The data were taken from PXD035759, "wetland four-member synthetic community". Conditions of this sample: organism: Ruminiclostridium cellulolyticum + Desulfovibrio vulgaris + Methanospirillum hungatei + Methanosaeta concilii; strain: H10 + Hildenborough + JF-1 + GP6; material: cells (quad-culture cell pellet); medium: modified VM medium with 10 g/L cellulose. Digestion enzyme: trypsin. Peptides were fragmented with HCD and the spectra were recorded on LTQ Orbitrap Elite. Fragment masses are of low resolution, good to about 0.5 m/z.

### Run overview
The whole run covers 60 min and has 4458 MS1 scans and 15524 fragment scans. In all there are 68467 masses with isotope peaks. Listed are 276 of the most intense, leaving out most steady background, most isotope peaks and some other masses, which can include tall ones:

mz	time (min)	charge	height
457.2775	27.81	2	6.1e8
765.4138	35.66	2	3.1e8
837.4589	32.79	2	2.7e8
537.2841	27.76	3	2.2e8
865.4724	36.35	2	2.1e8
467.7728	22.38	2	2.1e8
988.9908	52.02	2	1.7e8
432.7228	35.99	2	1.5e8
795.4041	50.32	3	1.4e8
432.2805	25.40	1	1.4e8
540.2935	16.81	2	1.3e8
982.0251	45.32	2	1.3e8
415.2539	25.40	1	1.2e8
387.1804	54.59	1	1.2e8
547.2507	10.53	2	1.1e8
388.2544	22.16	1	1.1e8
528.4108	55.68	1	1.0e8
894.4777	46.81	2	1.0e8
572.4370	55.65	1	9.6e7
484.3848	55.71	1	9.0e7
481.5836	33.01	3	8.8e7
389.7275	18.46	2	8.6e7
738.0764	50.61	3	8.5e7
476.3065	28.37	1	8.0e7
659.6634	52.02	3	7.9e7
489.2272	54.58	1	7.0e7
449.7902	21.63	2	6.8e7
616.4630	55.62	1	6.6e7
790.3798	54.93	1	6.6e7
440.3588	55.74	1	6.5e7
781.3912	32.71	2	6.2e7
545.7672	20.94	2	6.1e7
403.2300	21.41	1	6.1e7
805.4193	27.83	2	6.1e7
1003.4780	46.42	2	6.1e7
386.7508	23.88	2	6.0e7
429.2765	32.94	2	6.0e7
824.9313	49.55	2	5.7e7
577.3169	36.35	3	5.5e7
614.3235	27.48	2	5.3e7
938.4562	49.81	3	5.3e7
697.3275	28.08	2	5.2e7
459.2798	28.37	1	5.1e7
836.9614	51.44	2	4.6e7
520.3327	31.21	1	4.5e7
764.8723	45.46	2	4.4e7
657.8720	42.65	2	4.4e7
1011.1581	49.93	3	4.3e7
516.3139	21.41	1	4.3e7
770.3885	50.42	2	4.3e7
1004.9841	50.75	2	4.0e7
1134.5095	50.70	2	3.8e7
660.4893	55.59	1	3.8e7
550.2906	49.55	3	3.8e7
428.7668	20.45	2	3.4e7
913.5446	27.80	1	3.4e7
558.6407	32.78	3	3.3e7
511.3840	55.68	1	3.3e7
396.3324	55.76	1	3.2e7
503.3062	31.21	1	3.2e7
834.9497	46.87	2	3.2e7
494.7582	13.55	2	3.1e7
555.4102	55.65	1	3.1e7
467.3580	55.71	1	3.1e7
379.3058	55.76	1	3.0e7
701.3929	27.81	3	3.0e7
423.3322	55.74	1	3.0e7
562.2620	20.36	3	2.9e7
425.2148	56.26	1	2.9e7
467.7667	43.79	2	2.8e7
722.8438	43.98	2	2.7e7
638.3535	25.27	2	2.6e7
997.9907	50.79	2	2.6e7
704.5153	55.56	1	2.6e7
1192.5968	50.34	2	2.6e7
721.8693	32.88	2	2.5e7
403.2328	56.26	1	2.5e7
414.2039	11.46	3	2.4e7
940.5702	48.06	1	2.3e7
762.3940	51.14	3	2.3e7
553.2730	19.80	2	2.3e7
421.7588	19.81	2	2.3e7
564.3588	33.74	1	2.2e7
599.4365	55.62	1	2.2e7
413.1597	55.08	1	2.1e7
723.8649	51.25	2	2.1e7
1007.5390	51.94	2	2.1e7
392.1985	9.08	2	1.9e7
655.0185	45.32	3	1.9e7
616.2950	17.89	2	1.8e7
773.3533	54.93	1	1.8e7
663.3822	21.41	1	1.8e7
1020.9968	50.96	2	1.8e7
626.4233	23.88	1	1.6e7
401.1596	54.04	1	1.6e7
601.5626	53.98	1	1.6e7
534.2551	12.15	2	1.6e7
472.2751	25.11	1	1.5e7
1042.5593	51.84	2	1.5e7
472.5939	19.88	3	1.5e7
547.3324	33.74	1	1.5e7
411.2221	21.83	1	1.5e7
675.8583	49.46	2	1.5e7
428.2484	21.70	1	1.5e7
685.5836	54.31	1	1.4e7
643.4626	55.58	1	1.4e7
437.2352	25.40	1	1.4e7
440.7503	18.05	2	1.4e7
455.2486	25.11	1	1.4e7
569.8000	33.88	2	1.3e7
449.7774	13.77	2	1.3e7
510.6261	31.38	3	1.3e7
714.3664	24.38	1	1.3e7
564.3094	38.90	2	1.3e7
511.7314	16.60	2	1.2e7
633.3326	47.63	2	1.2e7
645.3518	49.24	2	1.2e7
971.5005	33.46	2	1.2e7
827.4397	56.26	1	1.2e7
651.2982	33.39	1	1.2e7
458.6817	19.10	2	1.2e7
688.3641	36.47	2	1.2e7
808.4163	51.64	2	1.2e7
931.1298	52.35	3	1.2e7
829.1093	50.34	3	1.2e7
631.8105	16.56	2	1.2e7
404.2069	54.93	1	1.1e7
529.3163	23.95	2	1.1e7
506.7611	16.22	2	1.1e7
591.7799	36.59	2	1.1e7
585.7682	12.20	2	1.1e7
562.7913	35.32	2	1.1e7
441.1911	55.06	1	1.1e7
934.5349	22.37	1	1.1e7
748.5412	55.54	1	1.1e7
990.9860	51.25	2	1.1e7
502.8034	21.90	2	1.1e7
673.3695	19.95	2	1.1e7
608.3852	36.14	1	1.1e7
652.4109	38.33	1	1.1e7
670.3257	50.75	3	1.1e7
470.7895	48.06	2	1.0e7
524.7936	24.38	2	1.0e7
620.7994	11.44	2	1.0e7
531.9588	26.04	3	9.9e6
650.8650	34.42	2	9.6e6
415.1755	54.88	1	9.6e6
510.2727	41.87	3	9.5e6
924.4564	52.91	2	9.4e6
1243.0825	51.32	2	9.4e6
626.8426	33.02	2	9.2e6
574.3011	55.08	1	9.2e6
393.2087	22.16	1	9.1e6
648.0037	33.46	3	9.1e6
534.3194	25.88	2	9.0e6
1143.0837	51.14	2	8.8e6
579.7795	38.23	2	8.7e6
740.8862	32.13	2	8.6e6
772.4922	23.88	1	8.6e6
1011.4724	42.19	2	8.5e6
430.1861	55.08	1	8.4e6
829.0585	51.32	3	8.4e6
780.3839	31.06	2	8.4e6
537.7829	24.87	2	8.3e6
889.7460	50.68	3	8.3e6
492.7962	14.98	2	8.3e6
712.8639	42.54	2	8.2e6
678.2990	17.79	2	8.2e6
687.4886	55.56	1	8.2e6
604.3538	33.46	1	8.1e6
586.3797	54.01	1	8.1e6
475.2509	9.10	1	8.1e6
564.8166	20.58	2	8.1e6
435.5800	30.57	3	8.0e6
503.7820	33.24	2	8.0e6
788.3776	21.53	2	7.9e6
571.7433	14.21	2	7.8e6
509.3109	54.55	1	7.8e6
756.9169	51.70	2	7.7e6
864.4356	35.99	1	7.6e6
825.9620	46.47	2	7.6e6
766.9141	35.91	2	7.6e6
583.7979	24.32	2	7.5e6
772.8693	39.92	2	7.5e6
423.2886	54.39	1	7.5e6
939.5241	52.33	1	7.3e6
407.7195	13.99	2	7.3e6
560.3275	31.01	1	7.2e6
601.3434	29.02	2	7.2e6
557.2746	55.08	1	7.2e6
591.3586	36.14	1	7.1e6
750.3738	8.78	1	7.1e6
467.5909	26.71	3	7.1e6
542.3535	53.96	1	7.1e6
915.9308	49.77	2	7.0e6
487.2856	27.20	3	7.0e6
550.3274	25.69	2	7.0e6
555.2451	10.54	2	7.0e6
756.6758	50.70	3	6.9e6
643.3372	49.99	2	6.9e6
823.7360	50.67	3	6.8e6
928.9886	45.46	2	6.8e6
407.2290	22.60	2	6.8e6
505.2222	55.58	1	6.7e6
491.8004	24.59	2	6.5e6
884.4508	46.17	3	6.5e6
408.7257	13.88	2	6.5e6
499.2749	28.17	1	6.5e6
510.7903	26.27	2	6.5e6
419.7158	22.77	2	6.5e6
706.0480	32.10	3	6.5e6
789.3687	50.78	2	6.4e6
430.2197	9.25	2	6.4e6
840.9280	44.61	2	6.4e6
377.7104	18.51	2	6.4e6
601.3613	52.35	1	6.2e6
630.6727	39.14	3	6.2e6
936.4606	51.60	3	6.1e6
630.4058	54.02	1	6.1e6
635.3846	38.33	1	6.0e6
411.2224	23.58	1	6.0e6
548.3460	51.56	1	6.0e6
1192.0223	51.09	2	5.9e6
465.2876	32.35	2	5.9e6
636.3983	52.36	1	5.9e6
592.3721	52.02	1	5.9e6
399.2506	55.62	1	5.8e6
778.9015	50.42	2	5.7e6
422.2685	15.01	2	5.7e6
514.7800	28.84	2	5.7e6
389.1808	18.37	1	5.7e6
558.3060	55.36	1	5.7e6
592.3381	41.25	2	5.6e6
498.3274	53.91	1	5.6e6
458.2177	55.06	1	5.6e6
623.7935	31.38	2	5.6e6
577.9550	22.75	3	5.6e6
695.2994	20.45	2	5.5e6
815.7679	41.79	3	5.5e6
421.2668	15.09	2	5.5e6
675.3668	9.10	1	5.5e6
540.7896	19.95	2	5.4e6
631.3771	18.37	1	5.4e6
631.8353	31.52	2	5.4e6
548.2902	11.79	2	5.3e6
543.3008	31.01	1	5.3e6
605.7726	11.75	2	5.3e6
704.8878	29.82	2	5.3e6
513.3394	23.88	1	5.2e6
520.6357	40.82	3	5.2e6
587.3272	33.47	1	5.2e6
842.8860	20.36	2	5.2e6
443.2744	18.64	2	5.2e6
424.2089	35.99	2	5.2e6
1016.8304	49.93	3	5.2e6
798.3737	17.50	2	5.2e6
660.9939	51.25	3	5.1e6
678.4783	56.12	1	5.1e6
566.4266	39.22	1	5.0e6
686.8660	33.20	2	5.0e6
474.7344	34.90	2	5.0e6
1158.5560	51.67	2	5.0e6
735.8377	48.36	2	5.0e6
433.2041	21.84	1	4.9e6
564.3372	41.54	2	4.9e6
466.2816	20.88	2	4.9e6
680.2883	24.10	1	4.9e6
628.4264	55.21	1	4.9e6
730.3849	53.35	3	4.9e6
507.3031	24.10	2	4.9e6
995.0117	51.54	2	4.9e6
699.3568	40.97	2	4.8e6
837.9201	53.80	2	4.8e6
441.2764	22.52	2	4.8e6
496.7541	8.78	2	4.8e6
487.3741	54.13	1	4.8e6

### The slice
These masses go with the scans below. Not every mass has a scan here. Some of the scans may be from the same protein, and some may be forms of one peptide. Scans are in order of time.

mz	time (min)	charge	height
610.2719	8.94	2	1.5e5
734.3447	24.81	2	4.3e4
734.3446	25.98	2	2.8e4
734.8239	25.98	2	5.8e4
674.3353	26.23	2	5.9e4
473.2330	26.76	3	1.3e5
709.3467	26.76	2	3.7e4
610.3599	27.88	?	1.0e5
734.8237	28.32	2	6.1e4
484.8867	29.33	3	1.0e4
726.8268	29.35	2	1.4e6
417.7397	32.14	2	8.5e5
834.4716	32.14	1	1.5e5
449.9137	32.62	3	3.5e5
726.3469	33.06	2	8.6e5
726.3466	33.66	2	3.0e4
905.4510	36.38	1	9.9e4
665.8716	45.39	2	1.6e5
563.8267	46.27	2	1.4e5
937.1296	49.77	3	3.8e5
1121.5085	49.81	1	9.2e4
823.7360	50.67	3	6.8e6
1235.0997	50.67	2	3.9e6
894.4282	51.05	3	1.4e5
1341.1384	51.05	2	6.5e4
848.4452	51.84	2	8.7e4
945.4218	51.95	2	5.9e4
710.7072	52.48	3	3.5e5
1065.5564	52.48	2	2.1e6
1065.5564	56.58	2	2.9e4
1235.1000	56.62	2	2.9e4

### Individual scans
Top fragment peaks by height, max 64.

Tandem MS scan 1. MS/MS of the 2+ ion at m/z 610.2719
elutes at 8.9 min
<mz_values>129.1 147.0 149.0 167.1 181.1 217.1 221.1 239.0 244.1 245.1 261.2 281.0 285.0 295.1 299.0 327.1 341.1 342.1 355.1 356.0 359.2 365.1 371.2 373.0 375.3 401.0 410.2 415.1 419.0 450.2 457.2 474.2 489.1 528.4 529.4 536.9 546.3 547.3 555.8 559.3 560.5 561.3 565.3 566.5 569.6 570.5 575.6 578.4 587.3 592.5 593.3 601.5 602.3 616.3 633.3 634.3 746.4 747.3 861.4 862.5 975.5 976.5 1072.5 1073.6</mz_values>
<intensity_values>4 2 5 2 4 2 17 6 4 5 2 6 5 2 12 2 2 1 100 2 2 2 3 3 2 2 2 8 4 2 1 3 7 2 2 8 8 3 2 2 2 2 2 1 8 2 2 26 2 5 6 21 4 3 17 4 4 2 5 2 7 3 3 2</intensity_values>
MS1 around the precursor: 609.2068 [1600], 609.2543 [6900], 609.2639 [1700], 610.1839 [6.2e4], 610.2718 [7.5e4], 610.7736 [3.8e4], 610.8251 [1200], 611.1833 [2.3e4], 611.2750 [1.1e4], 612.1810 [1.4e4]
Marked peaks: y1 +K 147.0, y2 +N 261.2, y3 +N 375.3, y5 +GN 546.3, y6 +S 633.3, y7 +I 746.4, y8 +D 861.4, y9 +N 975.5, y10 +P 1072.5, y10++ 536.9, b2 +M[Oxidation]P 245.1, b3 +N 359.2, b4 +D 474.2, b5 +I 587.3, y1-H2O 129.1, y2-NH3 244.1, y6-NH3 616.3, b3-H2O 341.1, b4-NH3 457.2, a2 217.1, precursor-H2O++ 601.5, y5 isotope 547.3, y6 isotope 634.3, y7 isotope 747.3, y8 isotope 862.5, y9 isotope 976.5
Possible peptides:
#1 M[Oxidation]PNDISGNNNK | secure
Source protein: Endoglucanase A (celCCA, P17901)

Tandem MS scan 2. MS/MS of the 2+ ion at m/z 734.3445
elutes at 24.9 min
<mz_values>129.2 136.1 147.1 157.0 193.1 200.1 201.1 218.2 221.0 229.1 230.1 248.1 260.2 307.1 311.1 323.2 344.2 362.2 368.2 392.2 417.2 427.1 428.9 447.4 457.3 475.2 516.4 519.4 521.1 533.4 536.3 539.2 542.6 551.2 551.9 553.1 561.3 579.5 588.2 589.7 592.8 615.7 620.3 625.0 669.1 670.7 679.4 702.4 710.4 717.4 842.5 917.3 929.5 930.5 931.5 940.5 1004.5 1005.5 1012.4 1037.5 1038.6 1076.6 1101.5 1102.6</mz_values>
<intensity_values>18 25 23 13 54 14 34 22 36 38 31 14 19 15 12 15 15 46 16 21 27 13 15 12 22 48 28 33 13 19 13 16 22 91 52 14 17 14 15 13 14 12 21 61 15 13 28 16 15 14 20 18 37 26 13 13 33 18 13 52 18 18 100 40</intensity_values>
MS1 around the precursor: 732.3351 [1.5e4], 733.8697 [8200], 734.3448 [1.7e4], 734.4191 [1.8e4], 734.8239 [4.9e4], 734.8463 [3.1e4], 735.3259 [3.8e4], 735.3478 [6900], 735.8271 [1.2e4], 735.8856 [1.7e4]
Marked peaks: y1 +K 147.1, y2 +A 218.2, y4 +AQ 417.2, y5 +V 516.4, y6 +Y 679.4, y7 +Y 842.5, y8 +S 929.5, y9 +M[Oxidation] 1076.6, y10++ +Y 620.3, b2 +VE 229.1, b3 +Y 392.2, b4 +M[Oxidation] 539.2, y1-H2O 129.2, y2-H2O 200.1, a2 201.1, Imm-Y 136.1, y8 isotope 930.5
Possible peptides:
#1 VEYM[Oxidation]SYYVAQAK | secure
Source protein: Endoglucanase A (celCCA, P17901)

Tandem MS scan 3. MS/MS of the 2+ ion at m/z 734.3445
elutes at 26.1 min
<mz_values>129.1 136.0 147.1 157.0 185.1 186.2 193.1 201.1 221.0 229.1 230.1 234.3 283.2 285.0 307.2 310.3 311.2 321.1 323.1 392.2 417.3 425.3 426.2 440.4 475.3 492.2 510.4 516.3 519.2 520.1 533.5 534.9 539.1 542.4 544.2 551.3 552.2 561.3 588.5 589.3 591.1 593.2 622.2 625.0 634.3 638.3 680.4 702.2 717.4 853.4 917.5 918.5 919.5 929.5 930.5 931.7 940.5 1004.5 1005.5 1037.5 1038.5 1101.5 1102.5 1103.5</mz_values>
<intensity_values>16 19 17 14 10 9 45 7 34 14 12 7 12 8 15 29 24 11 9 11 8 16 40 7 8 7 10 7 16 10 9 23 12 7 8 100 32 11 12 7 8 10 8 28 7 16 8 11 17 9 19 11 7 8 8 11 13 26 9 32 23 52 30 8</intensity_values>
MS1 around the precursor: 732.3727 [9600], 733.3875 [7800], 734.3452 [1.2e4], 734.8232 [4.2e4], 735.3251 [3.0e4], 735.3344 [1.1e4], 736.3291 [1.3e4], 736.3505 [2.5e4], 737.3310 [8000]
Same precursor as scan 2. The peaks in common include scan 2's b2, b3, y1, y4, y5 and y8.
Marked peaks: y1 +K 147.1, y4 +AQA 417.3, y5 +V 516.3, y8 +SYY 929.5, b2 +VE 229.1, b3 +Y 392.2, y1-H2O 129.1, b4 or y9++ 539.1, Imm-Y 136.0
Possible peptides:
#1 VEYM[Oxidation]SYYVAQAK | probable
Source protein: Endoglucanase A (celCCA, P17901)

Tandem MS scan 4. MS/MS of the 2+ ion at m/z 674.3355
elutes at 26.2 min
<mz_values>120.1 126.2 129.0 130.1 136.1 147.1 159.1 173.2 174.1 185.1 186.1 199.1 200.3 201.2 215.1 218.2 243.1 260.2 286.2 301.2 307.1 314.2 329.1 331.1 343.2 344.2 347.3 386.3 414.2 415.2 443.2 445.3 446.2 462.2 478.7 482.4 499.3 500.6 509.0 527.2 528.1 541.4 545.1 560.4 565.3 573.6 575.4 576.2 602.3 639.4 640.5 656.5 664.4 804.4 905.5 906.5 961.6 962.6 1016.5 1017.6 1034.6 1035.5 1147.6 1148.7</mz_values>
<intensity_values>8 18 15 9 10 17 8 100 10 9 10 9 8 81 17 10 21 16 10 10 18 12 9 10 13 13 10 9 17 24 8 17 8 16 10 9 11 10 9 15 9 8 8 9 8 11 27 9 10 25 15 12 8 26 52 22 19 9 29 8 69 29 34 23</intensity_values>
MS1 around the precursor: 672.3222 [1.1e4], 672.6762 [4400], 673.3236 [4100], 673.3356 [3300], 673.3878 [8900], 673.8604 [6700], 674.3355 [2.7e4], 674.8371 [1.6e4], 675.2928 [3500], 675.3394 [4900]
Marked peaks: y1 +K 147.1, y2 +A 218.2, y3 +E 347.3, y4 +D 462.2, y5 +I 575.4, y7 +ND 804.4, y8 +T 905.5, y9 +E 1034.6, y10 +I 1147.6, b2 +SL 201.2, b3 +I 314.2, b4 +E 443.2, y4-NH3 445.3, y9-H2O 1016.5, a2 173.2, a3 286.2, y5 isotope 576.2, y8 isotope 906.5, y9-H2O isotope 1017.6, y9 isotope 1035.5, y10 isotope 1148.7
Possible peptides:
#1 SLIETNDIDEAK | secure
Source protein: Signal transduction histidine kinase regulating citrate/malate metabolism (Ccel_2269, B8I4V2)

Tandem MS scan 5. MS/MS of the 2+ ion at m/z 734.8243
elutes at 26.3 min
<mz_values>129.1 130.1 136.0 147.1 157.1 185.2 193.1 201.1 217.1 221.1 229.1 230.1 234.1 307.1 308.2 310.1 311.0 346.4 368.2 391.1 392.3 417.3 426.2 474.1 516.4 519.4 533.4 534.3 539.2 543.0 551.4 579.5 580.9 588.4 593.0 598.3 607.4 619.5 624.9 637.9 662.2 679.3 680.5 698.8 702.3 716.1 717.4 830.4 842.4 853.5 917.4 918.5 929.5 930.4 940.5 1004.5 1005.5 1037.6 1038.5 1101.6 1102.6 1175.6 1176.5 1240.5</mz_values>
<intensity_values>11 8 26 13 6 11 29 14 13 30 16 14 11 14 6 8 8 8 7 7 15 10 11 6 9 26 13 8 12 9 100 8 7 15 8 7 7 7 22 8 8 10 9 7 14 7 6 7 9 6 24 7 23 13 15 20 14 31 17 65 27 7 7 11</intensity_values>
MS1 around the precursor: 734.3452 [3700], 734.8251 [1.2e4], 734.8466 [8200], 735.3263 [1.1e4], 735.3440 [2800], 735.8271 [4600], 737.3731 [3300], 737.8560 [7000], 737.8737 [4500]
Marked peaks: y1 +K 147.1, y2 +S 234.1, y4 +AS 392.3, y5 +M[Oxidation] 539.2, y6 +Y 702.3, y7 +Q 830.4, y8 +S 917.4, y9 +S 1004.5, y10 +P 1101.6, y10++ 551.4, y11++ +F 624.9, b2 +GY 221.1, b3 +F 368.2, y1-H2O 129.1, y2-NH3 217.1, a2 193.1, Imm-Y 136.0, y8 isotope 918.5, y9 isotope 1005.5, y10 isotope 1102.6
Possible peptides:
#1 GYFPSSQYM[Oxidation]ASSK | secure
Source protein: Endoglucanase A (celCCA, P17901)

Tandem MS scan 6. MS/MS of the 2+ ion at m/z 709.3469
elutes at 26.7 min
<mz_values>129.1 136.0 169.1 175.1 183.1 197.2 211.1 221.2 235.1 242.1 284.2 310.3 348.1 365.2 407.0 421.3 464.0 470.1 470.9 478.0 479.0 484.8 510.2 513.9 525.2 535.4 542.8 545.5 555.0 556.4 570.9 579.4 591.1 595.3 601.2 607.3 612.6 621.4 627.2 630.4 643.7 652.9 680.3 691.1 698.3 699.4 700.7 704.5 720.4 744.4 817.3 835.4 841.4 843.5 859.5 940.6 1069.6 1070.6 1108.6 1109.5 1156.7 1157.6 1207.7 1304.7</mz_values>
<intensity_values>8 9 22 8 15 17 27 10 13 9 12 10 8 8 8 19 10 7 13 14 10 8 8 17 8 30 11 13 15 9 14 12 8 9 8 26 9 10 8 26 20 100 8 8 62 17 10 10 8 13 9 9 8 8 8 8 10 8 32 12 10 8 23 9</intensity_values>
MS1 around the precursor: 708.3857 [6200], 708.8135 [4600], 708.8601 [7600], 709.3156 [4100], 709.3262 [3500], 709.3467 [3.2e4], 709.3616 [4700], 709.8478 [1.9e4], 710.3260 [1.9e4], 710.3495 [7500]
Marked peaks: y2 +SD 221.2, y4 +SG 365.2, y5 +V 464.0, y6 +H 601.2, y7 +P 698.3, y8 +H 835.4, y10 +SW 1108.6, y10++ 555.0, y11 +V 1207.7, y12 +P 1304.7, y12++ 652.9, b2 +IP 211.1, b3 +V 310.3, b6 +SWH 720.4, b8++ +PH 478.0, b10++ +VS 570.9, y7-H2O 680.3, a2 183.1, b7 or y8-H2O 817.3, precursor-H2O++ 700.7, y7 isotope 699.4, y10 isotope 1109.5
Possible peptides:
#1 IPVSWHPHVSGSD | secure
Source protein: Endoglucanase A (celCCA, P17901)

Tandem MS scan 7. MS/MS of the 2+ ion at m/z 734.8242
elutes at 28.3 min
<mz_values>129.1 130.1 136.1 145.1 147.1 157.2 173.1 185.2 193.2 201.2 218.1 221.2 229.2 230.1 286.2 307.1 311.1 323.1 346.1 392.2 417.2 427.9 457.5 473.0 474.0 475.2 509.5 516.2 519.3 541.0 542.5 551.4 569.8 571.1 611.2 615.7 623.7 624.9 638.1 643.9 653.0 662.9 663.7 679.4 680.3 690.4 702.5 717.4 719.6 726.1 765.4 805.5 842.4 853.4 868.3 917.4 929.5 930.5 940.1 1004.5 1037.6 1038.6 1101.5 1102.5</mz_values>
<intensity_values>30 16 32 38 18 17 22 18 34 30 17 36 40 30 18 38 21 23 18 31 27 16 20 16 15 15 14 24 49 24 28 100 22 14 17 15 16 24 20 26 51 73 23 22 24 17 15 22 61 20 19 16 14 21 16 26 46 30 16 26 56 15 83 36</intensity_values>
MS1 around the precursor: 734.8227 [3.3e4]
The same precursor as scan 5, but 2 min later. Recurring here: scan 5's y1, y4, y6, y8, y9, y10, y10++ and y11++.
Marked peaks: y1 +K 147.1, y4 +ASS 392.2, y6 +YM[Oxidation] 702.5, y8 +SQ 917.4, y9 +S 1004.5, y10 +P 1101.5, y10++ 551.4, y11++ +F 624.9, b2 +GY 221.2, y1-H2O 129.1, a2 193.2, precursor-H2O++ 726.1, Imm-Y 136.1, y10 isotope 1102.5
Possible peptides:
#1 GYFPSSQYM[Oxidation]ASSK | secure
Source protein: Endoglucanase A (celCCA, P17901)

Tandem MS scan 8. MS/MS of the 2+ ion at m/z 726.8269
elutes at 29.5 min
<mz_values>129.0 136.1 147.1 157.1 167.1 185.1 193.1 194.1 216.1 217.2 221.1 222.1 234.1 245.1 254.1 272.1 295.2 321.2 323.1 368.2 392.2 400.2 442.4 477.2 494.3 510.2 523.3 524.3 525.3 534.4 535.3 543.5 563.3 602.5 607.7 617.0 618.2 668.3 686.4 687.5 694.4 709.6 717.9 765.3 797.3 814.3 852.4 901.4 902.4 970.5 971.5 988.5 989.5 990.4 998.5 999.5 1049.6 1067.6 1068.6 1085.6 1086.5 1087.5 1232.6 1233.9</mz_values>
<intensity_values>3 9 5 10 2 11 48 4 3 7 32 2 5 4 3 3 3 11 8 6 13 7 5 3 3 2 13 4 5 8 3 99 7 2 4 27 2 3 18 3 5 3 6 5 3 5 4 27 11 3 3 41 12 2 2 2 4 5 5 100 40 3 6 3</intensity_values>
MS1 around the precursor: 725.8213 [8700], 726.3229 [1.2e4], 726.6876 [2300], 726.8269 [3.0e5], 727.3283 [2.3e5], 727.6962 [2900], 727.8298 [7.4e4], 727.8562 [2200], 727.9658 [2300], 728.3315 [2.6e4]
Compared with scan 7, the neutral mass is about 15.99 Da lighter. The peaks in common include scan 7's b2, y1 and y4. Shifted by that mass, divided by the ion's charge: scan 7's y6 to 686.4, y8 to 901.4, y9 to 988.5, y10 to 1085.6, y10++ to 543.5.
Marked peaks: y1 +K 147.1, y2 +S 234.1, y3 +S 321.2, y4 +A 392.2, y5 +M 523.3, y6 +Y 686.4, y7 +Q 814.3, y8 +S 901.4, y9 +S 988.5, y10 +P 1085.6, y10++ 543.5, y11 +F 1232.6, y11++ 617.0, b2 +GY 221.1, b3 +F 368.2, y1-H2O 129.0, y2-H2O 216.1, y2-NH3 217.2, y6-H2O 668.3, y7-NH3 797.3, y9-H2O 970.5, y10-H2O 1067.6, a2 193.1, precursor-H2O++ 717.9, Imm-Y 136.1, y6 isotope 687.5, y8 isotope 902.4, y9 isotope 989.5, y10 isotope 1086.5
Possible peptides:
#1 GYFPSSQYMASSK | secure
Source protein: Endoglucanase A (celCCA, P17901)

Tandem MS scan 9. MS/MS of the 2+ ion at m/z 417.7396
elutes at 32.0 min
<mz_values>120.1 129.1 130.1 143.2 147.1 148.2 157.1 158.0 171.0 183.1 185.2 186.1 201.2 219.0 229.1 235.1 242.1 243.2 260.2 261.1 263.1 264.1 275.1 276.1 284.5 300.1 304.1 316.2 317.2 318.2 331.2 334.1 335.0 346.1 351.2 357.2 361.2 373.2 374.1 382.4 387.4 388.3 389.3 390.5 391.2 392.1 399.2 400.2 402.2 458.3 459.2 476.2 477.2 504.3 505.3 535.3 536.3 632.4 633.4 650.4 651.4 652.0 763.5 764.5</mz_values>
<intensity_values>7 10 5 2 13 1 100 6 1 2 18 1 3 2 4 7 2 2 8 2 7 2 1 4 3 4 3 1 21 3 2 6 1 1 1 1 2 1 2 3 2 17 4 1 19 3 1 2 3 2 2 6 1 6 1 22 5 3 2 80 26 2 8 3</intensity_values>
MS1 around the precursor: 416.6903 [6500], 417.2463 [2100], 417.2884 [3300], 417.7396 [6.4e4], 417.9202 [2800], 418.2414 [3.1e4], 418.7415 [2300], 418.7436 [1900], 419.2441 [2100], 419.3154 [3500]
Marked peaks: y1 +K 147.1, y2 +L 260.2, y3 +G 317.2, y4 +A 388.3, y5 +F 535.3, y6 +D 650.4, y7 +L 763.5, y7++ 382.4, b2 +AL 185.2, y1-H2O 129.1, y6-H2O 632.4, a2 157.1, Imm-F 120.1, y4 isotope 389.3, y5 isotope 536.3, y6 isotope 651.4, y7 isotope 764.5
Possible peptides:
#1 ALDFAGLK | secure
Source protein: Endoglucanase A (celCCA, P17901)

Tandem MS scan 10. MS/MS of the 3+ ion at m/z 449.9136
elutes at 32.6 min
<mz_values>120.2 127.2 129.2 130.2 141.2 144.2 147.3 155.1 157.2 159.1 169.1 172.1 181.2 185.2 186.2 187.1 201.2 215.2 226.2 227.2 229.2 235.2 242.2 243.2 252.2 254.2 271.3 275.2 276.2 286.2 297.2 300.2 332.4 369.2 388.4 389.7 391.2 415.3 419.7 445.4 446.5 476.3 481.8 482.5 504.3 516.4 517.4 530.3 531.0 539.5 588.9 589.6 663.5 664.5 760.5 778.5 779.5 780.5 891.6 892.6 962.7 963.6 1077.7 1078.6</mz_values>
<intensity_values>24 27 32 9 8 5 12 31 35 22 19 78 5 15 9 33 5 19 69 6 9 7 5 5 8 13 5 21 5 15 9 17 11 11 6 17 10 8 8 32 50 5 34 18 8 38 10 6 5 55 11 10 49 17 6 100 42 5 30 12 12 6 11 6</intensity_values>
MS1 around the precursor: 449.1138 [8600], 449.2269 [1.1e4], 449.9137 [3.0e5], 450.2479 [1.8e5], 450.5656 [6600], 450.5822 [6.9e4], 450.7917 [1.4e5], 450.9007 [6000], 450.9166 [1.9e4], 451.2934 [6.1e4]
Marked peaks: y1 +K 147.3, y2 +K 275.2, y3 +L 388.4, y4 +G 445.4, y5 +A 516.4, y6 +F 663.5, y6++ 332.4, y7 +D 778.5, y7++ 389.7, y8 +L 891.6, y8++ 446.5, y9 +A 962.7, y9++ 481.8, y10 +D 1077.7, y10++ 539.5, y11++ +V 588.9, b2 +GN 172.1, b3 +V 271.3, y1-H2O 129.2, y7-H2O 760.5, y10-H2O++ 530.3, b2-NH3 155.1, b3-NH3 254.2, b4-NH3 369.2, a2 144.2, a3 243.2, Imm-F 120.2, y5 isotope 517.4, y6 isotope 664.5, y7 isotope 779.5, y8 isotope 892.6, y9 isotope 963.6, y10 isotope 1078.6
Possible peptides:
#1 GNVDALDFAGLKK | secure
Source protein: Endoglucanase A (celCCA, P17901)

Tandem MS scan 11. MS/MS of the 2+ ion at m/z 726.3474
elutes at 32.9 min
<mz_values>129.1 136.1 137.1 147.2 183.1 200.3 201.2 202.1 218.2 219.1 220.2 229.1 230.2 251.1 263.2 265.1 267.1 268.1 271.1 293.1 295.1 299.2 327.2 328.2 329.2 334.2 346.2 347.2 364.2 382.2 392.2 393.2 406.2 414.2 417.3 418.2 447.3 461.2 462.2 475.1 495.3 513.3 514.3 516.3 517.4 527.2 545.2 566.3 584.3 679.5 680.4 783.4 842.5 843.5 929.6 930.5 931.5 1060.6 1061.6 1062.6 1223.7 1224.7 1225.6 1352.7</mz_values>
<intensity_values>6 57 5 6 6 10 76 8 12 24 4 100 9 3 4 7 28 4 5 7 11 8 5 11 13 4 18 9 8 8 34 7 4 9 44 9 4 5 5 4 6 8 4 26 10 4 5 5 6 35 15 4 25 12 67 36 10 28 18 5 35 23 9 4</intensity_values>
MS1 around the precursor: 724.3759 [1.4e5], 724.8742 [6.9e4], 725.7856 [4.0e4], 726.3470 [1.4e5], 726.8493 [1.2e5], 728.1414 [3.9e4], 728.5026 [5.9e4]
Relative to scan 2, the neutral mass is about 15.99 Da lighter. Shared peaks include that scan's b3, y1, y2, y4, y5, y6, y7 and y8. Moved by the same mass: that scan's y9 to 1060.6.
Marked peaks: y1 +K 147.2, y2 +A 218.2, y3 +Q 346.2, y4 +A 417.3, y5 +V 516.3, y6 +Y 679.5, y7 +Y 842.5, y8 +S 929.6, y9 +M 1060.6, y10 +Y 1223.7, y11 +E 1352.7, b2 +VE 229.1, b3 +Y 392.2, y1-H2O 129.1, y2-H2O 200.3, y3-H2O 328.2, y3-NH3 329.2, a2 201.2, a3 364.2, a4 495.3, Imm-Y 136.1, b3 isotope 393.2, y4 isotope 418.2, y5 isotope 517.4, y6 isotope 680.4, y7 isotope 843.5, y8 isotope 930.5, y9 isotope 1061.6, y10 isotope 1224.7
Possible peptides:
#1 VEYMSYYVAQAK | secure
Source protein: Endoglucanase A (celCCA, P17901)

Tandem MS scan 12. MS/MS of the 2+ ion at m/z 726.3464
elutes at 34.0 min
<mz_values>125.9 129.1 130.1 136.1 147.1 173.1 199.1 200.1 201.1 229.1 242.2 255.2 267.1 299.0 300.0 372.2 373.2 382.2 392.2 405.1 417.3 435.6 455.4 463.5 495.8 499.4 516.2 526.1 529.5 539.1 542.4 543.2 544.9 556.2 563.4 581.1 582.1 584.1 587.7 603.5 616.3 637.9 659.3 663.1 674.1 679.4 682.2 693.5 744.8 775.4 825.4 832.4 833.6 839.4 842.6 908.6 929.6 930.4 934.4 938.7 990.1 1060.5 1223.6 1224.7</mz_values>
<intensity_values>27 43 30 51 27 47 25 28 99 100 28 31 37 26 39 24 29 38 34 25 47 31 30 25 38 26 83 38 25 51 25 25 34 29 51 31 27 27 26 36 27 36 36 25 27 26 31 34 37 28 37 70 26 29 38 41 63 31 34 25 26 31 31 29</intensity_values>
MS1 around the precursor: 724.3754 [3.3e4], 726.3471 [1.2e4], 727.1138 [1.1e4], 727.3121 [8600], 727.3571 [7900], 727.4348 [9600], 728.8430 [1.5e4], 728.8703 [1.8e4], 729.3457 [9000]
The same precursor as scan 11. Shared peaks include scan 11's y1, y4, y5, y6, y7, y8, y9 and y10.
Marked peaks: y1 +K 147.1, y4 +AQA 417.3, y5 +V 516.2, y6 +Y 679.4, y7 +Y 842.6, y8 +S 929.6, y9 +M 1060.5, y10 +Y 1223.6, b2 +VE 229.1, b3 +Y 392.2, y1-H2O 129.1, y2-H2O 200.1, y5-NH3 499.4, a2 201.1, Imm-Y 136.1, y8 isotope 930.4, y10 isotope 1224.7
Possible peptides:
#1 VEYMSYYVAQAK | secure
Source protein: Endoglucanase A (celCCA, P17901)

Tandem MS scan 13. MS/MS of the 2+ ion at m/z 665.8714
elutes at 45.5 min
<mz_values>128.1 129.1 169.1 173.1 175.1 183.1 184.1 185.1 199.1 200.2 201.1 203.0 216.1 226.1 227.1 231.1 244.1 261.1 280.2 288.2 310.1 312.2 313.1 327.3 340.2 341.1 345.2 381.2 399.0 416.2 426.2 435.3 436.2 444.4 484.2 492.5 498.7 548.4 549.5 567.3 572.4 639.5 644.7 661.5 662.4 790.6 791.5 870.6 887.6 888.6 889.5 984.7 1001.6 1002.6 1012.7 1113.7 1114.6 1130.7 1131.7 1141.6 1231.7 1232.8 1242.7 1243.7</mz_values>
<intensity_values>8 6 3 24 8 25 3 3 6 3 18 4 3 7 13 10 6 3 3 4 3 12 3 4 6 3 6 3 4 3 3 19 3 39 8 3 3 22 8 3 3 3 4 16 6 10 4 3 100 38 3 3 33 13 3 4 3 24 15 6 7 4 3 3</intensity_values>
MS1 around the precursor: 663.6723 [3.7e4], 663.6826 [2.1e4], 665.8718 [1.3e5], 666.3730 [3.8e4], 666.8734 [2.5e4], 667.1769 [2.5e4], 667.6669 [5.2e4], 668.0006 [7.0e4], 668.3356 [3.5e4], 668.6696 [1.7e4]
Marked peaks: y1 +R 175.1, y2 +L 288.2, y3 +F 435.3, y4 +L 548.4, y5 +I 661.5, y6 +E 790.6, y7 +P 887.6, y8 +N 1001.6, y9 +E 1130.7, y10 +T 1231.7, b2 +VT 201.1, y7-NH3 870.6, y8-NH3 984.7, y9-NH3 1113.7, b2-H2O 183.1, b3-H2O 312.2, b4-H2O 426.2, a2 173.1, y7++ or b4 444.4, y3 isotope 436.2, y4 isotope 549.5, y5 isotope 662.4, y6 isotope 791.5, y7 isotope 888.6, y8 isotope 1002.6, y9-NH3 isotope 1114.6, y9 isotope 1131.7, y10 isotope 1232.8
Possible peptides:
#1 VTENPEILFLR | secure
Source protein: Methionine--tRNA ligase (metG, B8HZV7)

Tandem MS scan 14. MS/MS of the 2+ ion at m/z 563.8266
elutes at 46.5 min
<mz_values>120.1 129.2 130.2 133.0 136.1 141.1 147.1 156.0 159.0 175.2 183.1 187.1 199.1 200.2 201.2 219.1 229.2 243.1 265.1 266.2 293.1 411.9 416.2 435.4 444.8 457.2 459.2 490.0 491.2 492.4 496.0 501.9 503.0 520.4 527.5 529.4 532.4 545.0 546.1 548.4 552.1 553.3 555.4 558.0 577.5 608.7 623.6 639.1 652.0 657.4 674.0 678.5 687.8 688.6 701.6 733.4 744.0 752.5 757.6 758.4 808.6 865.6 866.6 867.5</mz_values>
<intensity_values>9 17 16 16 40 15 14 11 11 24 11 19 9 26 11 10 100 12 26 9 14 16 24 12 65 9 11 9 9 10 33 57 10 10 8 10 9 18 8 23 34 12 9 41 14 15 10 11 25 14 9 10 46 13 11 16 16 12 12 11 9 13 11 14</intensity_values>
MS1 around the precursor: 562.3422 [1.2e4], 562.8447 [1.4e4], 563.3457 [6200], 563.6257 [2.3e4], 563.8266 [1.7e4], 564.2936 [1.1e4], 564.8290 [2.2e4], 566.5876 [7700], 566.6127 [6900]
Marked peaks: nothing assigned
Possible peptides: unknown

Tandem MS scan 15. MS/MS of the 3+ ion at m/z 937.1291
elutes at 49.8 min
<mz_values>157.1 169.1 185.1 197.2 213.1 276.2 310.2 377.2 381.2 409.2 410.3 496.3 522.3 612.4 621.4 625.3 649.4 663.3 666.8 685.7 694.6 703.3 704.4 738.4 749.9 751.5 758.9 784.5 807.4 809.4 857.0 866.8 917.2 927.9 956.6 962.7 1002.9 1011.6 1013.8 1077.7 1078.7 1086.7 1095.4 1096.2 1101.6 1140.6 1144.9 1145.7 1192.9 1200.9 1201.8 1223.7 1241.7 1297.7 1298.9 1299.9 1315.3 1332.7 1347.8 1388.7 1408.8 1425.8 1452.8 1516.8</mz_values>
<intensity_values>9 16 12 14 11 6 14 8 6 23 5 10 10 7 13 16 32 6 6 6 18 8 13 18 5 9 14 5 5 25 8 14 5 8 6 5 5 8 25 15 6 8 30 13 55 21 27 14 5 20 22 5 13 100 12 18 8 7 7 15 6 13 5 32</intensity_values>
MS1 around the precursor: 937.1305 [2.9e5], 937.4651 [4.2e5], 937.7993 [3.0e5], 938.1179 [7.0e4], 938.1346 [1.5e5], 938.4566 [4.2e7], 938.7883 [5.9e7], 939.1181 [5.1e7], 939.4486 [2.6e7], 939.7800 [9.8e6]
Compared with scan 10, the neutral mass is about 1461.65 Da heavier. Shared peaks include that scan's y6, y9 and y10.
Marked peaks: y6 663.3, y9 +ALD 962.7, y10 +D 1077.7, y17++ 927.9, y19++ +GD 1013.8, y20++ +Y 1095.4, y21++ +V 1144.9, y22++ +I 1200.9, b2 +PD 213.1, b3 +P 310.2, b4 +V 409.2, b5 +I 522.3, b6 +V 621.4, b7 +Y 784.5, b9 +GD 956.6, y23-H2O++ 1241.7, b10-H2O 1101.6, b14-H2O++ 751.5, a2 185.1, a4 381.2, b16++ or y24+++ 866.8, b4 isotope 410.3, y10 isotope 1078.7
Possible peptides:
#1 PDPVIVYGDYNNDGNVDALDFAGLKK | probable
Source protein: Endoglucanase A (celCCA, P17901)

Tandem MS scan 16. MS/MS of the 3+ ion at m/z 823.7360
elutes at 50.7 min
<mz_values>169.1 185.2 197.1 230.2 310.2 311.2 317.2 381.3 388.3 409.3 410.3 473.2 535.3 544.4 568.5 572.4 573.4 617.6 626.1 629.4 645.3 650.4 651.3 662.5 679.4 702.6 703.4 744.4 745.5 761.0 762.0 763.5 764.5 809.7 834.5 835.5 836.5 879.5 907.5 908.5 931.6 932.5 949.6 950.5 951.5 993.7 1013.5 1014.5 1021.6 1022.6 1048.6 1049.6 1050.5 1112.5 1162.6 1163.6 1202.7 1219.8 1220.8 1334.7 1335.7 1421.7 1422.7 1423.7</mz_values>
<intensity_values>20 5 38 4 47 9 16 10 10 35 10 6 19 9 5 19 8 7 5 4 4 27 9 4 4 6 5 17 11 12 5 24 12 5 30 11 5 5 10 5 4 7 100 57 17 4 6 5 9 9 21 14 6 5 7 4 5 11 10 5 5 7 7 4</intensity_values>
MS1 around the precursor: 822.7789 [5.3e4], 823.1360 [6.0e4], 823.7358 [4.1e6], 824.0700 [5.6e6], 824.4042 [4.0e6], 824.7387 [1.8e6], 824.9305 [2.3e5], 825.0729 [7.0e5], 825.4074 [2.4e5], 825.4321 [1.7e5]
Compared with scan 9, the neutral mass is about 1634.72 Da heavier. Shared peaks include that scan's y3, y4, y5, y6 and y7.
Marked peaks: y3 +GLK 317.2, y4 +A 388.3, y5 +F 535.3, y6 +D 650.4, y7 +L 763.5, y8 +A 834.5, y9 +D 949.6, y10 +V 1048.6, y11 +N 1162.6, y12 +G 1219.8, y13 +D 1334.7, b2 +PV 197.1, b3 +I 310.2, b4 +V 409.3, b5 +Y 572.4, b6 +G 629.4, b7 +D 744.4, b8 +Y 907.5, b9 +N 1021.6, b11++ +ND 626.1, b13 +GN 1421.7, b14++ +V 761.0, y9-H2O 931.6, y9-NH3 932.5, y12-NH3 1202.7, b12-H2O++ 645.3, a2 169.1, a4 381.3, a5 544.4, a8 879.5, b4 isotope 410.3, b5 isotope 573.4, y6 isotope 651.3, y7 isotope 764.5, y8 isotope 835.5, b8 isotope 908.5, y9 isotope 950.5, y10 isotope 1049.6, y11 isotope 1163.6, y12 isotope 1220.8, y13 isotope 1335.7, b13 isotope 1422.7
Possible peptides:
#1 PVIVYGDYNNDGNVDALDFAGLK | secure
Source protein: Endoglucanase A (celCCA, P17901)

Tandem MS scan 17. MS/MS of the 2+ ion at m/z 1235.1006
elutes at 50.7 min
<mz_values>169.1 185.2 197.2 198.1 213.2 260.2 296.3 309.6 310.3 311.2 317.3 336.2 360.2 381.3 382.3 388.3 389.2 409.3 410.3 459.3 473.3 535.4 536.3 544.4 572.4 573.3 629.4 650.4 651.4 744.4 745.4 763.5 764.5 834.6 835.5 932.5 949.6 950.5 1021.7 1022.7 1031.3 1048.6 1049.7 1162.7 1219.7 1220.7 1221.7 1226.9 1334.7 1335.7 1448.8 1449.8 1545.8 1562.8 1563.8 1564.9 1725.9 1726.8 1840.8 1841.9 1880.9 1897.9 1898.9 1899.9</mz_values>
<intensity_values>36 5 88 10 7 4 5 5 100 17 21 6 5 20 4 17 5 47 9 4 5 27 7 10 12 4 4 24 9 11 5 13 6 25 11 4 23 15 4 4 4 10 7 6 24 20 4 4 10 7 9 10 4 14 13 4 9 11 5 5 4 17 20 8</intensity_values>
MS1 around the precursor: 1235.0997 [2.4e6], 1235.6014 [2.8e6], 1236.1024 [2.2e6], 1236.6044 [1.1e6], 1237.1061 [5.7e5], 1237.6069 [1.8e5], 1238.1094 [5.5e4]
Same neutral mass as scan 16, at another charge and at about the same time. The peaks in common include scan 16's y6, y7, y8, y9, y10, y11, y12 and y13.
Marked peaks: y2 +LK 260.2, y3 +G 317.3, y4 +A 388.3, y5 +F 535.4, y6 +D 650.4, y7 +L 763.5, y8 +A 834.6, y9 +D 949.6, y10 +V 1048.6, y11 +N 1162.7, y12 +G 1219.7, y13 +D 1334.7, y14 +N 1448.8, y15 +N 1562.8, y16 +Y 1725.9, y17 +D 1840.8, y18 +G 1897.9, y19++ +Y 1031.3, b2 +PV 197.2, b3 +I 310.3, b4 +V 409.3, b5 +Y 572.4, b6 +G 629.4, b7 +D 744.4, b9 +YN 1021.7, y9-NH3 932.5, y15-NH3 1545.8, y18-NH3 1880.9, a2 169.1, a4 381.3, a5 544.4, y4 isotope 389.2, b4 isotope 410.3, y5 isotope 536.3, b5 isotope 573.3, y6 isotope 651.4, y7 isotope 764.5, y8 isotope 835.5, y9 isotope 950.5, y10 isotope 1049.7, y12 isotope 1220.7, y13 isotope 1335.7, y14 isotope 1449.8, y15 isotope 1563.8, y16 isotope 1726.8, y17 isotope 1841.9, y18 isotope 1898.9
Possible peptides:
#1 PVIVYGDYNNDGNVDALDFAGLK | secure
Source protein: Endoglucanase A (celCCA, P17901)

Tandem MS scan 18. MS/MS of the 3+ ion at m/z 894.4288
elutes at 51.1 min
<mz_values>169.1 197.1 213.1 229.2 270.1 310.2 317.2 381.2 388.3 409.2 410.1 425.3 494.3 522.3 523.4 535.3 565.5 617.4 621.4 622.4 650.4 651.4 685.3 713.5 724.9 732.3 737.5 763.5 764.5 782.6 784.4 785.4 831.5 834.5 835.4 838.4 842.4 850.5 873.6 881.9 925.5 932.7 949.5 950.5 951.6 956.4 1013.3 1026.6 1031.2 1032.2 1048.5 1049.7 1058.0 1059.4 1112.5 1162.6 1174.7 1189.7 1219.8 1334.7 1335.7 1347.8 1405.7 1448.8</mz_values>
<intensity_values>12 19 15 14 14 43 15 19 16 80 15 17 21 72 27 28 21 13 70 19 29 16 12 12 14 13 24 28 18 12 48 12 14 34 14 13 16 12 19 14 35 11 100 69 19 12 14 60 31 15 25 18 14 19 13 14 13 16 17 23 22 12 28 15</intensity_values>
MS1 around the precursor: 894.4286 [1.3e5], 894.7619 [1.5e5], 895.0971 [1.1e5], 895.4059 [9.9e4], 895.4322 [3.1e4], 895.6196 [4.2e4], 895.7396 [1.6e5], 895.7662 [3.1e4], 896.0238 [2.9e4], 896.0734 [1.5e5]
Against scan 15, the neutral mass is about 128.10 Da lighter. Shared peaks include that scan's b2, b3, b4, b5, b6, b7 and b9. Moved by the same mass, divided by the ion's charge: that scan's y6 to 535.3 (y5 here), y9 to 834.5 (y8 here), y10 to 949.5 (y9 here), y20++ to 1031.2 (y19++ here).
Marked peaks: y3 +GLK 317.2, y4 +A 388.3, y5 +F 535.3, y6 +D 650.4, y7 +L 763.5, y8 +A 834.5, y9 +D 949.5, y10 +V 1048.5, y11 +N 1162.6, y12 +G 1219.8, y13 +D 1334.7, y14 +N 1448.8, y14++ 724.9, y19++ 1031.2, b2 +PD 213.1, b3 +P 310.2, b4 +V 409.2, b5 +I 522.3, b6 +V 621.4, b7 +Y 784.4, b9 +GD 956.4, a4 381.2, a5 494.3, b4 isotope 410.1, b5 isotope 523.4, b6 isotope 622.4, y6 isotope 651.4, y7 isotope 764.5, b7 isotope 785.4, y8 isotope 835.4, y9 isotope 950.5, y10 isotope 1049.7, y13 isotope 1335.7
Possible peptides:
#1 PDPVIVYGDYNNDGNVDALDFAGLK | secure
Source protein: Endoglucanase A (celCCA, P17901)

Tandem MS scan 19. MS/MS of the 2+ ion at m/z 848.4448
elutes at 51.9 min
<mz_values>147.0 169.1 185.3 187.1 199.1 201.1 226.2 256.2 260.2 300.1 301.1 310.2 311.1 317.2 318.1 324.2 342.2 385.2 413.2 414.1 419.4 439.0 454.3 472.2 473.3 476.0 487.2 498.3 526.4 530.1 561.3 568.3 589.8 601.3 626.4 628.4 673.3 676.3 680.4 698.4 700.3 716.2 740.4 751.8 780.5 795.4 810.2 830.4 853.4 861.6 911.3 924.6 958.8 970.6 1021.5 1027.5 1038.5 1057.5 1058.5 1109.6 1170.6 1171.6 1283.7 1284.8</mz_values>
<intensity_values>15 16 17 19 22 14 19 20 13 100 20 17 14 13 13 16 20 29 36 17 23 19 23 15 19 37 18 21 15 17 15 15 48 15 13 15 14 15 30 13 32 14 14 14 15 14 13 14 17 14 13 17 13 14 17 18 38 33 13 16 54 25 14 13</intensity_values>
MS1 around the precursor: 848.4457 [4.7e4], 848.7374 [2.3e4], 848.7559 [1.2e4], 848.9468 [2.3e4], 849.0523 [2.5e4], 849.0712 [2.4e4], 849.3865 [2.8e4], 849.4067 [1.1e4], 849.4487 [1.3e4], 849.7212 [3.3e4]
Marked peaks: y1 +K 147.0, y2 +Y 310.2, y3 +E 439.0, y4 +E 568.3, y6 +LN 795.4, y8 +FD 1057.5, y9 +I 1170.6, y10 +I 1283.7, b2 +LA 185.3, b3 +D 300.1, b4 +L 413.2, b5 +I 526.4, a4 385.2, a5 498.3, y8 isotope 1058.5, y9 isotope 1171.6, y10 isotope 1284.8
Possible peptides:
#1 LADLIIFDLNEEYK | secure
Source protein: Dihydroorotase (pyrC, B8I770)

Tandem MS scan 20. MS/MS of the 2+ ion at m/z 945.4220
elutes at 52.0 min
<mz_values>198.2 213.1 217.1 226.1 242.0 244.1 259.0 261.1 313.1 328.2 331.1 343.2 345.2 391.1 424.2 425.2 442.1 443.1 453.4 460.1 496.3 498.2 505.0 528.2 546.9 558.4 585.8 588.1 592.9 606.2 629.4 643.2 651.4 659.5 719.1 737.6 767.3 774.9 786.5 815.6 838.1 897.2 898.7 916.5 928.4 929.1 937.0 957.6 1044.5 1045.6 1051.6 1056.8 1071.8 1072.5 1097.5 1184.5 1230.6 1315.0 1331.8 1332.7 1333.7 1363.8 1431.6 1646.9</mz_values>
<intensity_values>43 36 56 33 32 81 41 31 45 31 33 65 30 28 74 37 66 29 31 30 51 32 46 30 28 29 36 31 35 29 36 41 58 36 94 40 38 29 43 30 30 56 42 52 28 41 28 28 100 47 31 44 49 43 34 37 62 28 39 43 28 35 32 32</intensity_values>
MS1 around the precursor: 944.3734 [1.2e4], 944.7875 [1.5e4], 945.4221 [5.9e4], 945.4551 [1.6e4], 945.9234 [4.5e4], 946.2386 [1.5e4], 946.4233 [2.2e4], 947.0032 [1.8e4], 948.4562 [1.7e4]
Marked peaks: y2 +NK 261.1, y3 +Y 424.2, y5 +NI 651.4, y7 +MD 897.2, y8 +F 1044.5, y9 +W 1230.6, y10 +T 1331.8, y13 +SEV 1646.9, b2 +DQ 244.1, b3 +S 331.1, b4 +E 460.1, b2-H2O 226.1, b3-H2O 313.1, b4-H2O 442.1, b6-NH3 643.2, y8 isotope 1045.6
Possible peptides:
#1 DQSEVTWFMDNIYNK | secure
Source protein: Endoglucanase A (celCCA, P17901)

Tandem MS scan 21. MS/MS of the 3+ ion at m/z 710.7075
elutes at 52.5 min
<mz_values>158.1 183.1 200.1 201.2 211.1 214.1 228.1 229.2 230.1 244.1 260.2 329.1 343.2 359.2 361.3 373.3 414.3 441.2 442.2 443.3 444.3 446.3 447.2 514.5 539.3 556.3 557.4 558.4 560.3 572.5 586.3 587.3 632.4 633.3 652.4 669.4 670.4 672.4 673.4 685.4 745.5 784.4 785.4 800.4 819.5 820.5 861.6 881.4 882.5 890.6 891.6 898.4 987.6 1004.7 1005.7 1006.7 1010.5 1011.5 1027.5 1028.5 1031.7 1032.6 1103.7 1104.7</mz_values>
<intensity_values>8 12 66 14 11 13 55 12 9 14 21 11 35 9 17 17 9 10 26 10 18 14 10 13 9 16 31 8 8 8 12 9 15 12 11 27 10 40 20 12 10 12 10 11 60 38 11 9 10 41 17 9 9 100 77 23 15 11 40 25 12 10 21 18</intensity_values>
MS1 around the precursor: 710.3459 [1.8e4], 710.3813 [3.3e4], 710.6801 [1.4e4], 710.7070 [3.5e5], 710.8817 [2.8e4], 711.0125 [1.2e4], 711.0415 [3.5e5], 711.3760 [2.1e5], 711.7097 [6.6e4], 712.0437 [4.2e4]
Marked peaks: y2 +LK 260.2, y3 +I 373.3, y4 +A 444.3, y5 +L 557.4, y6 +D 672.4, y7 +F 819.5, y8 +A 890.6, y9 +N 1004.7, y10 +V 1103.7, b2 +NL 228.1, b3 +D 343.2, b4 +V 442.2, b5 +N 556.3, b6 +L 669.4, b7 +D 784.4, b8 +N 898.4, b9 +E 1027.5, b9++ 514.5, y9-NH3 987.6, b2-NH3 211.1, b5-NH3 539.3, b8-NH3 881.4, a2 200.1, a4 414.3, b4 isotope 443.3, y5 isotope 558.4, b6 isotope 670.4, y6 isotope 673.4, y7 isotope 820.5, y8 isotope 891.6, y9 isotope 1005.7, b9 isotope 1028.5, y10 isotope 1104.7
Possible peptides:
#1 NLDVNLDNEVNAFDLAILK | secure
Source protein: Endoglucanase A (celCCA, P17901)

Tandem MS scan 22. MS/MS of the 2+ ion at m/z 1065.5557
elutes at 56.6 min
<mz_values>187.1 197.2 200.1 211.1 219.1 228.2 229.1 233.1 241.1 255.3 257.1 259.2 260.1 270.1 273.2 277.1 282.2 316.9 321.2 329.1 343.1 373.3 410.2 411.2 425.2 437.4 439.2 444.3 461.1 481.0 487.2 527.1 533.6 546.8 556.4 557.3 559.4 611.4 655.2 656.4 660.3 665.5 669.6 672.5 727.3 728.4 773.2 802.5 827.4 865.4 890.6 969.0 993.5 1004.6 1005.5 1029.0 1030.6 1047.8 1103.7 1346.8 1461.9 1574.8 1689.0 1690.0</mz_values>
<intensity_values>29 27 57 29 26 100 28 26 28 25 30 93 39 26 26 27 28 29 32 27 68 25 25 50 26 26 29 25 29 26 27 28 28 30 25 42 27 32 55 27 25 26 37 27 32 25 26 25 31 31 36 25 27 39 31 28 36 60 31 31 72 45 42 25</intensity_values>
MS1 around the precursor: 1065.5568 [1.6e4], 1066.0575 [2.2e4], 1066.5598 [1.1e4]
The same neutral mass as scan 21, at another charge, but 4 min later. Shared peaks include scan 21's b5, y3, y4, y5, y6, y8, y9 and y10.
Marked peaks: y3 +ILK 373.3, y4 +A 444.3, y5 +L 557.3, y6 +D 672.5, y8 +AF 890.6, y9 +N 1004.6, y10 +V 1103.7, y12 +NE 1346.8, y13 +D 1461.9, y14 +L 1574.8, y15 +N 1689.0, b2 +NL 228.2, b3 +D 343.1, b5 +VN 556.4, y7-NH3 802.5, b2-NH3 211.1, b4-NH3 425.2, a2 200.1, y9 isotope 1005.5, y15 isotope 1690.0
Possible peptides:
#1 NLDVNLDNEVNAFDLAILK | secure
Source protein: Endoglucanase A (celCCA, P17901)

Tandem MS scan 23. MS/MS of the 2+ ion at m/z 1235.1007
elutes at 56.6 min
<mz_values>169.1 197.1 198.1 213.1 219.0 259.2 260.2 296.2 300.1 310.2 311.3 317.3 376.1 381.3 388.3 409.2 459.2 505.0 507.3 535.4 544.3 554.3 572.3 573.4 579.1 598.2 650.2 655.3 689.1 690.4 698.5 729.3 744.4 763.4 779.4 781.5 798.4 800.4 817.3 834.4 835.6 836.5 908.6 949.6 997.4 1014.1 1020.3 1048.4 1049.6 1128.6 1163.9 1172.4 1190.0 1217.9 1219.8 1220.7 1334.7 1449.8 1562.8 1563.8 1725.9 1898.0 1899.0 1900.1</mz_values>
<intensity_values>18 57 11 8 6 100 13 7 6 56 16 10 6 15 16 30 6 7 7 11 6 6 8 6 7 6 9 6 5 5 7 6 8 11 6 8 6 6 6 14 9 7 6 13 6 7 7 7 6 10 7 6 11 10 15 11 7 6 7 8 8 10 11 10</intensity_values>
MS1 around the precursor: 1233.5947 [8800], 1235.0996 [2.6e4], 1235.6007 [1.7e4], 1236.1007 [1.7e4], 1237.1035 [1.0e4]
Same precursor as scan 17, but 6 min later. Recurring here: scan 17's y8, y9, y10, y12, y13, y15, y16 and y18.
Marked peaks: y3 +GLK 317.3, y4 +A 388.3, y5 +F 535.4, y6 +D 650.2, y7 +L 763.4, y8 +A 834.4, y9 +D 949.6, y10 +V 1048.4, y12 +GN 1219.8, y13 +D 1334.7, y15 +NN 1562.8, y16 +Y 1725.9, y18 +GD 1898.0, b2 +PV 197.1, b3 +I 310.2, b4 +V 409.2, b5 +Y 572.3, b7 +GD 744.4, y3-NH3 300.1, y5-H2O++ 259.2, y8-NH3 817.3, b5-H2O 554.3, a2 169.1, a4 381.3, a5 544.3, y8 isotope 835.6, y12 isotope 1220.7, y15 isotope 1563.8, y18 isotope 1899.0
Possible peptides:
#1 PVIVYGDYNNDGNVDALDFAGLK | secure
Source protein: Endoglucanase A (celCCA, P17901)

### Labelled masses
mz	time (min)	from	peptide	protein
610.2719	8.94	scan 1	M[Oxidation]PNDISGNNNK	celCCA
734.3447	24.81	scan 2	VEYM[Oxidation]SYYVAQAK	celCCA
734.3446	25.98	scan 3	VEYM[Oxidation]SYYVAQAK	celCCA
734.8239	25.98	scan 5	GYFPSSQYM[Oxidation]ASSK	celCCA
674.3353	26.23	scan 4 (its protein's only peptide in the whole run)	SLIETNDIDEAK	Signal transduction histidine kinase regulating citrate/malate metabolism (B8I4V2) (rests on one peptide)
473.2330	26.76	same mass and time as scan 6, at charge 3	IPVSWHPHVSGSD	celCCA
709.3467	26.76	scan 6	IPVSWHPHVSGSD	celCCA
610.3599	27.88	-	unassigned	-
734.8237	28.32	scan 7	GYFPSSQYM[Oxidation]ASSK	celCCA
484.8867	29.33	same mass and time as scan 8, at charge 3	GYFPSSQYMASSK	celCCA
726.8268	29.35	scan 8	GYFPSSQYMASSK	celCCA
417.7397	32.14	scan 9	ALDFAGLK	celCCA
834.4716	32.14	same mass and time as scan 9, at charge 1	ALDFAGLK	celCCA
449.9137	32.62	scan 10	GNVDALDFAGLKK	celCCA
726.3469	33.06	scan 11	VEYMSYYVAQAK	celCCA
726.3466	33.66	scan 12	VEYMSYYVAQAK	celCCA
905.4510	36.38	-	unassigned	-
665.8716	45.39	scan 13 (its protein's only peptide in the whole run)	VTENPEILFLR	metG (rests on one peptide)
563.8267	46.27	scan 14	unassigned	-
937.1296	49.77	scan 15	PDPVIVYGDYNNDGNVDALDFAGLKK	celCCA
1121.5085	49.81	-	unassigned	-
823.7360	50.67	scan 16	PVIVYGDYNNDGNVDALDFAGLK	celCCA
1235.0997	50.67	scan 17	PVIVYGDYNNDGNVDALDFAGLK	celCCA
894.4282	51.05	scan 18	PDPVIVYGDYNNDGNVDALDFAGLK	celCCA
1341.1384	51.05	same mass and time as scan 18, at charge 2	PDPVIVYGDYNNDGNVDALDFAGLK	celCCA
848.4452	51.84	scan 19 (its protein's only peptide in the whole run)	LADLIIFDLNEEYK	pyrC (rests on one peptide)
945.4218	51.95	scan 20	DQSEVTWFMDNIYNK	celCCA
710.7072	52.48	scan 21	NLDVNLDNEVNAFDLAILK	celCCA
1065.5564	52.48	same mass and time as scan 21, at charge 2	NLDVNLDNEVNAFDLAILK	celCCA
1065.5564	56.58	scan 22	NLDVNLDNEVNAFDLAILK	celCCA
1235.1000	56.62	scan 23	PVIVYGDYNNDGNVDALDFAGLK	celCCA

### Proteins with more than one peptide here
- Scans 1, 2, 3, 5, 6, 7, 8, 9, 10, 11, 12, 15, 16, 17, 18, 20, 21, 22 and 23: 11 peptides of Endoglucanase A (celCCA, P17901). These scans cover residues 105-117, 155-167, 263-273, 306-320, 345-356, 407-432 and 444-462 of its 475 residues.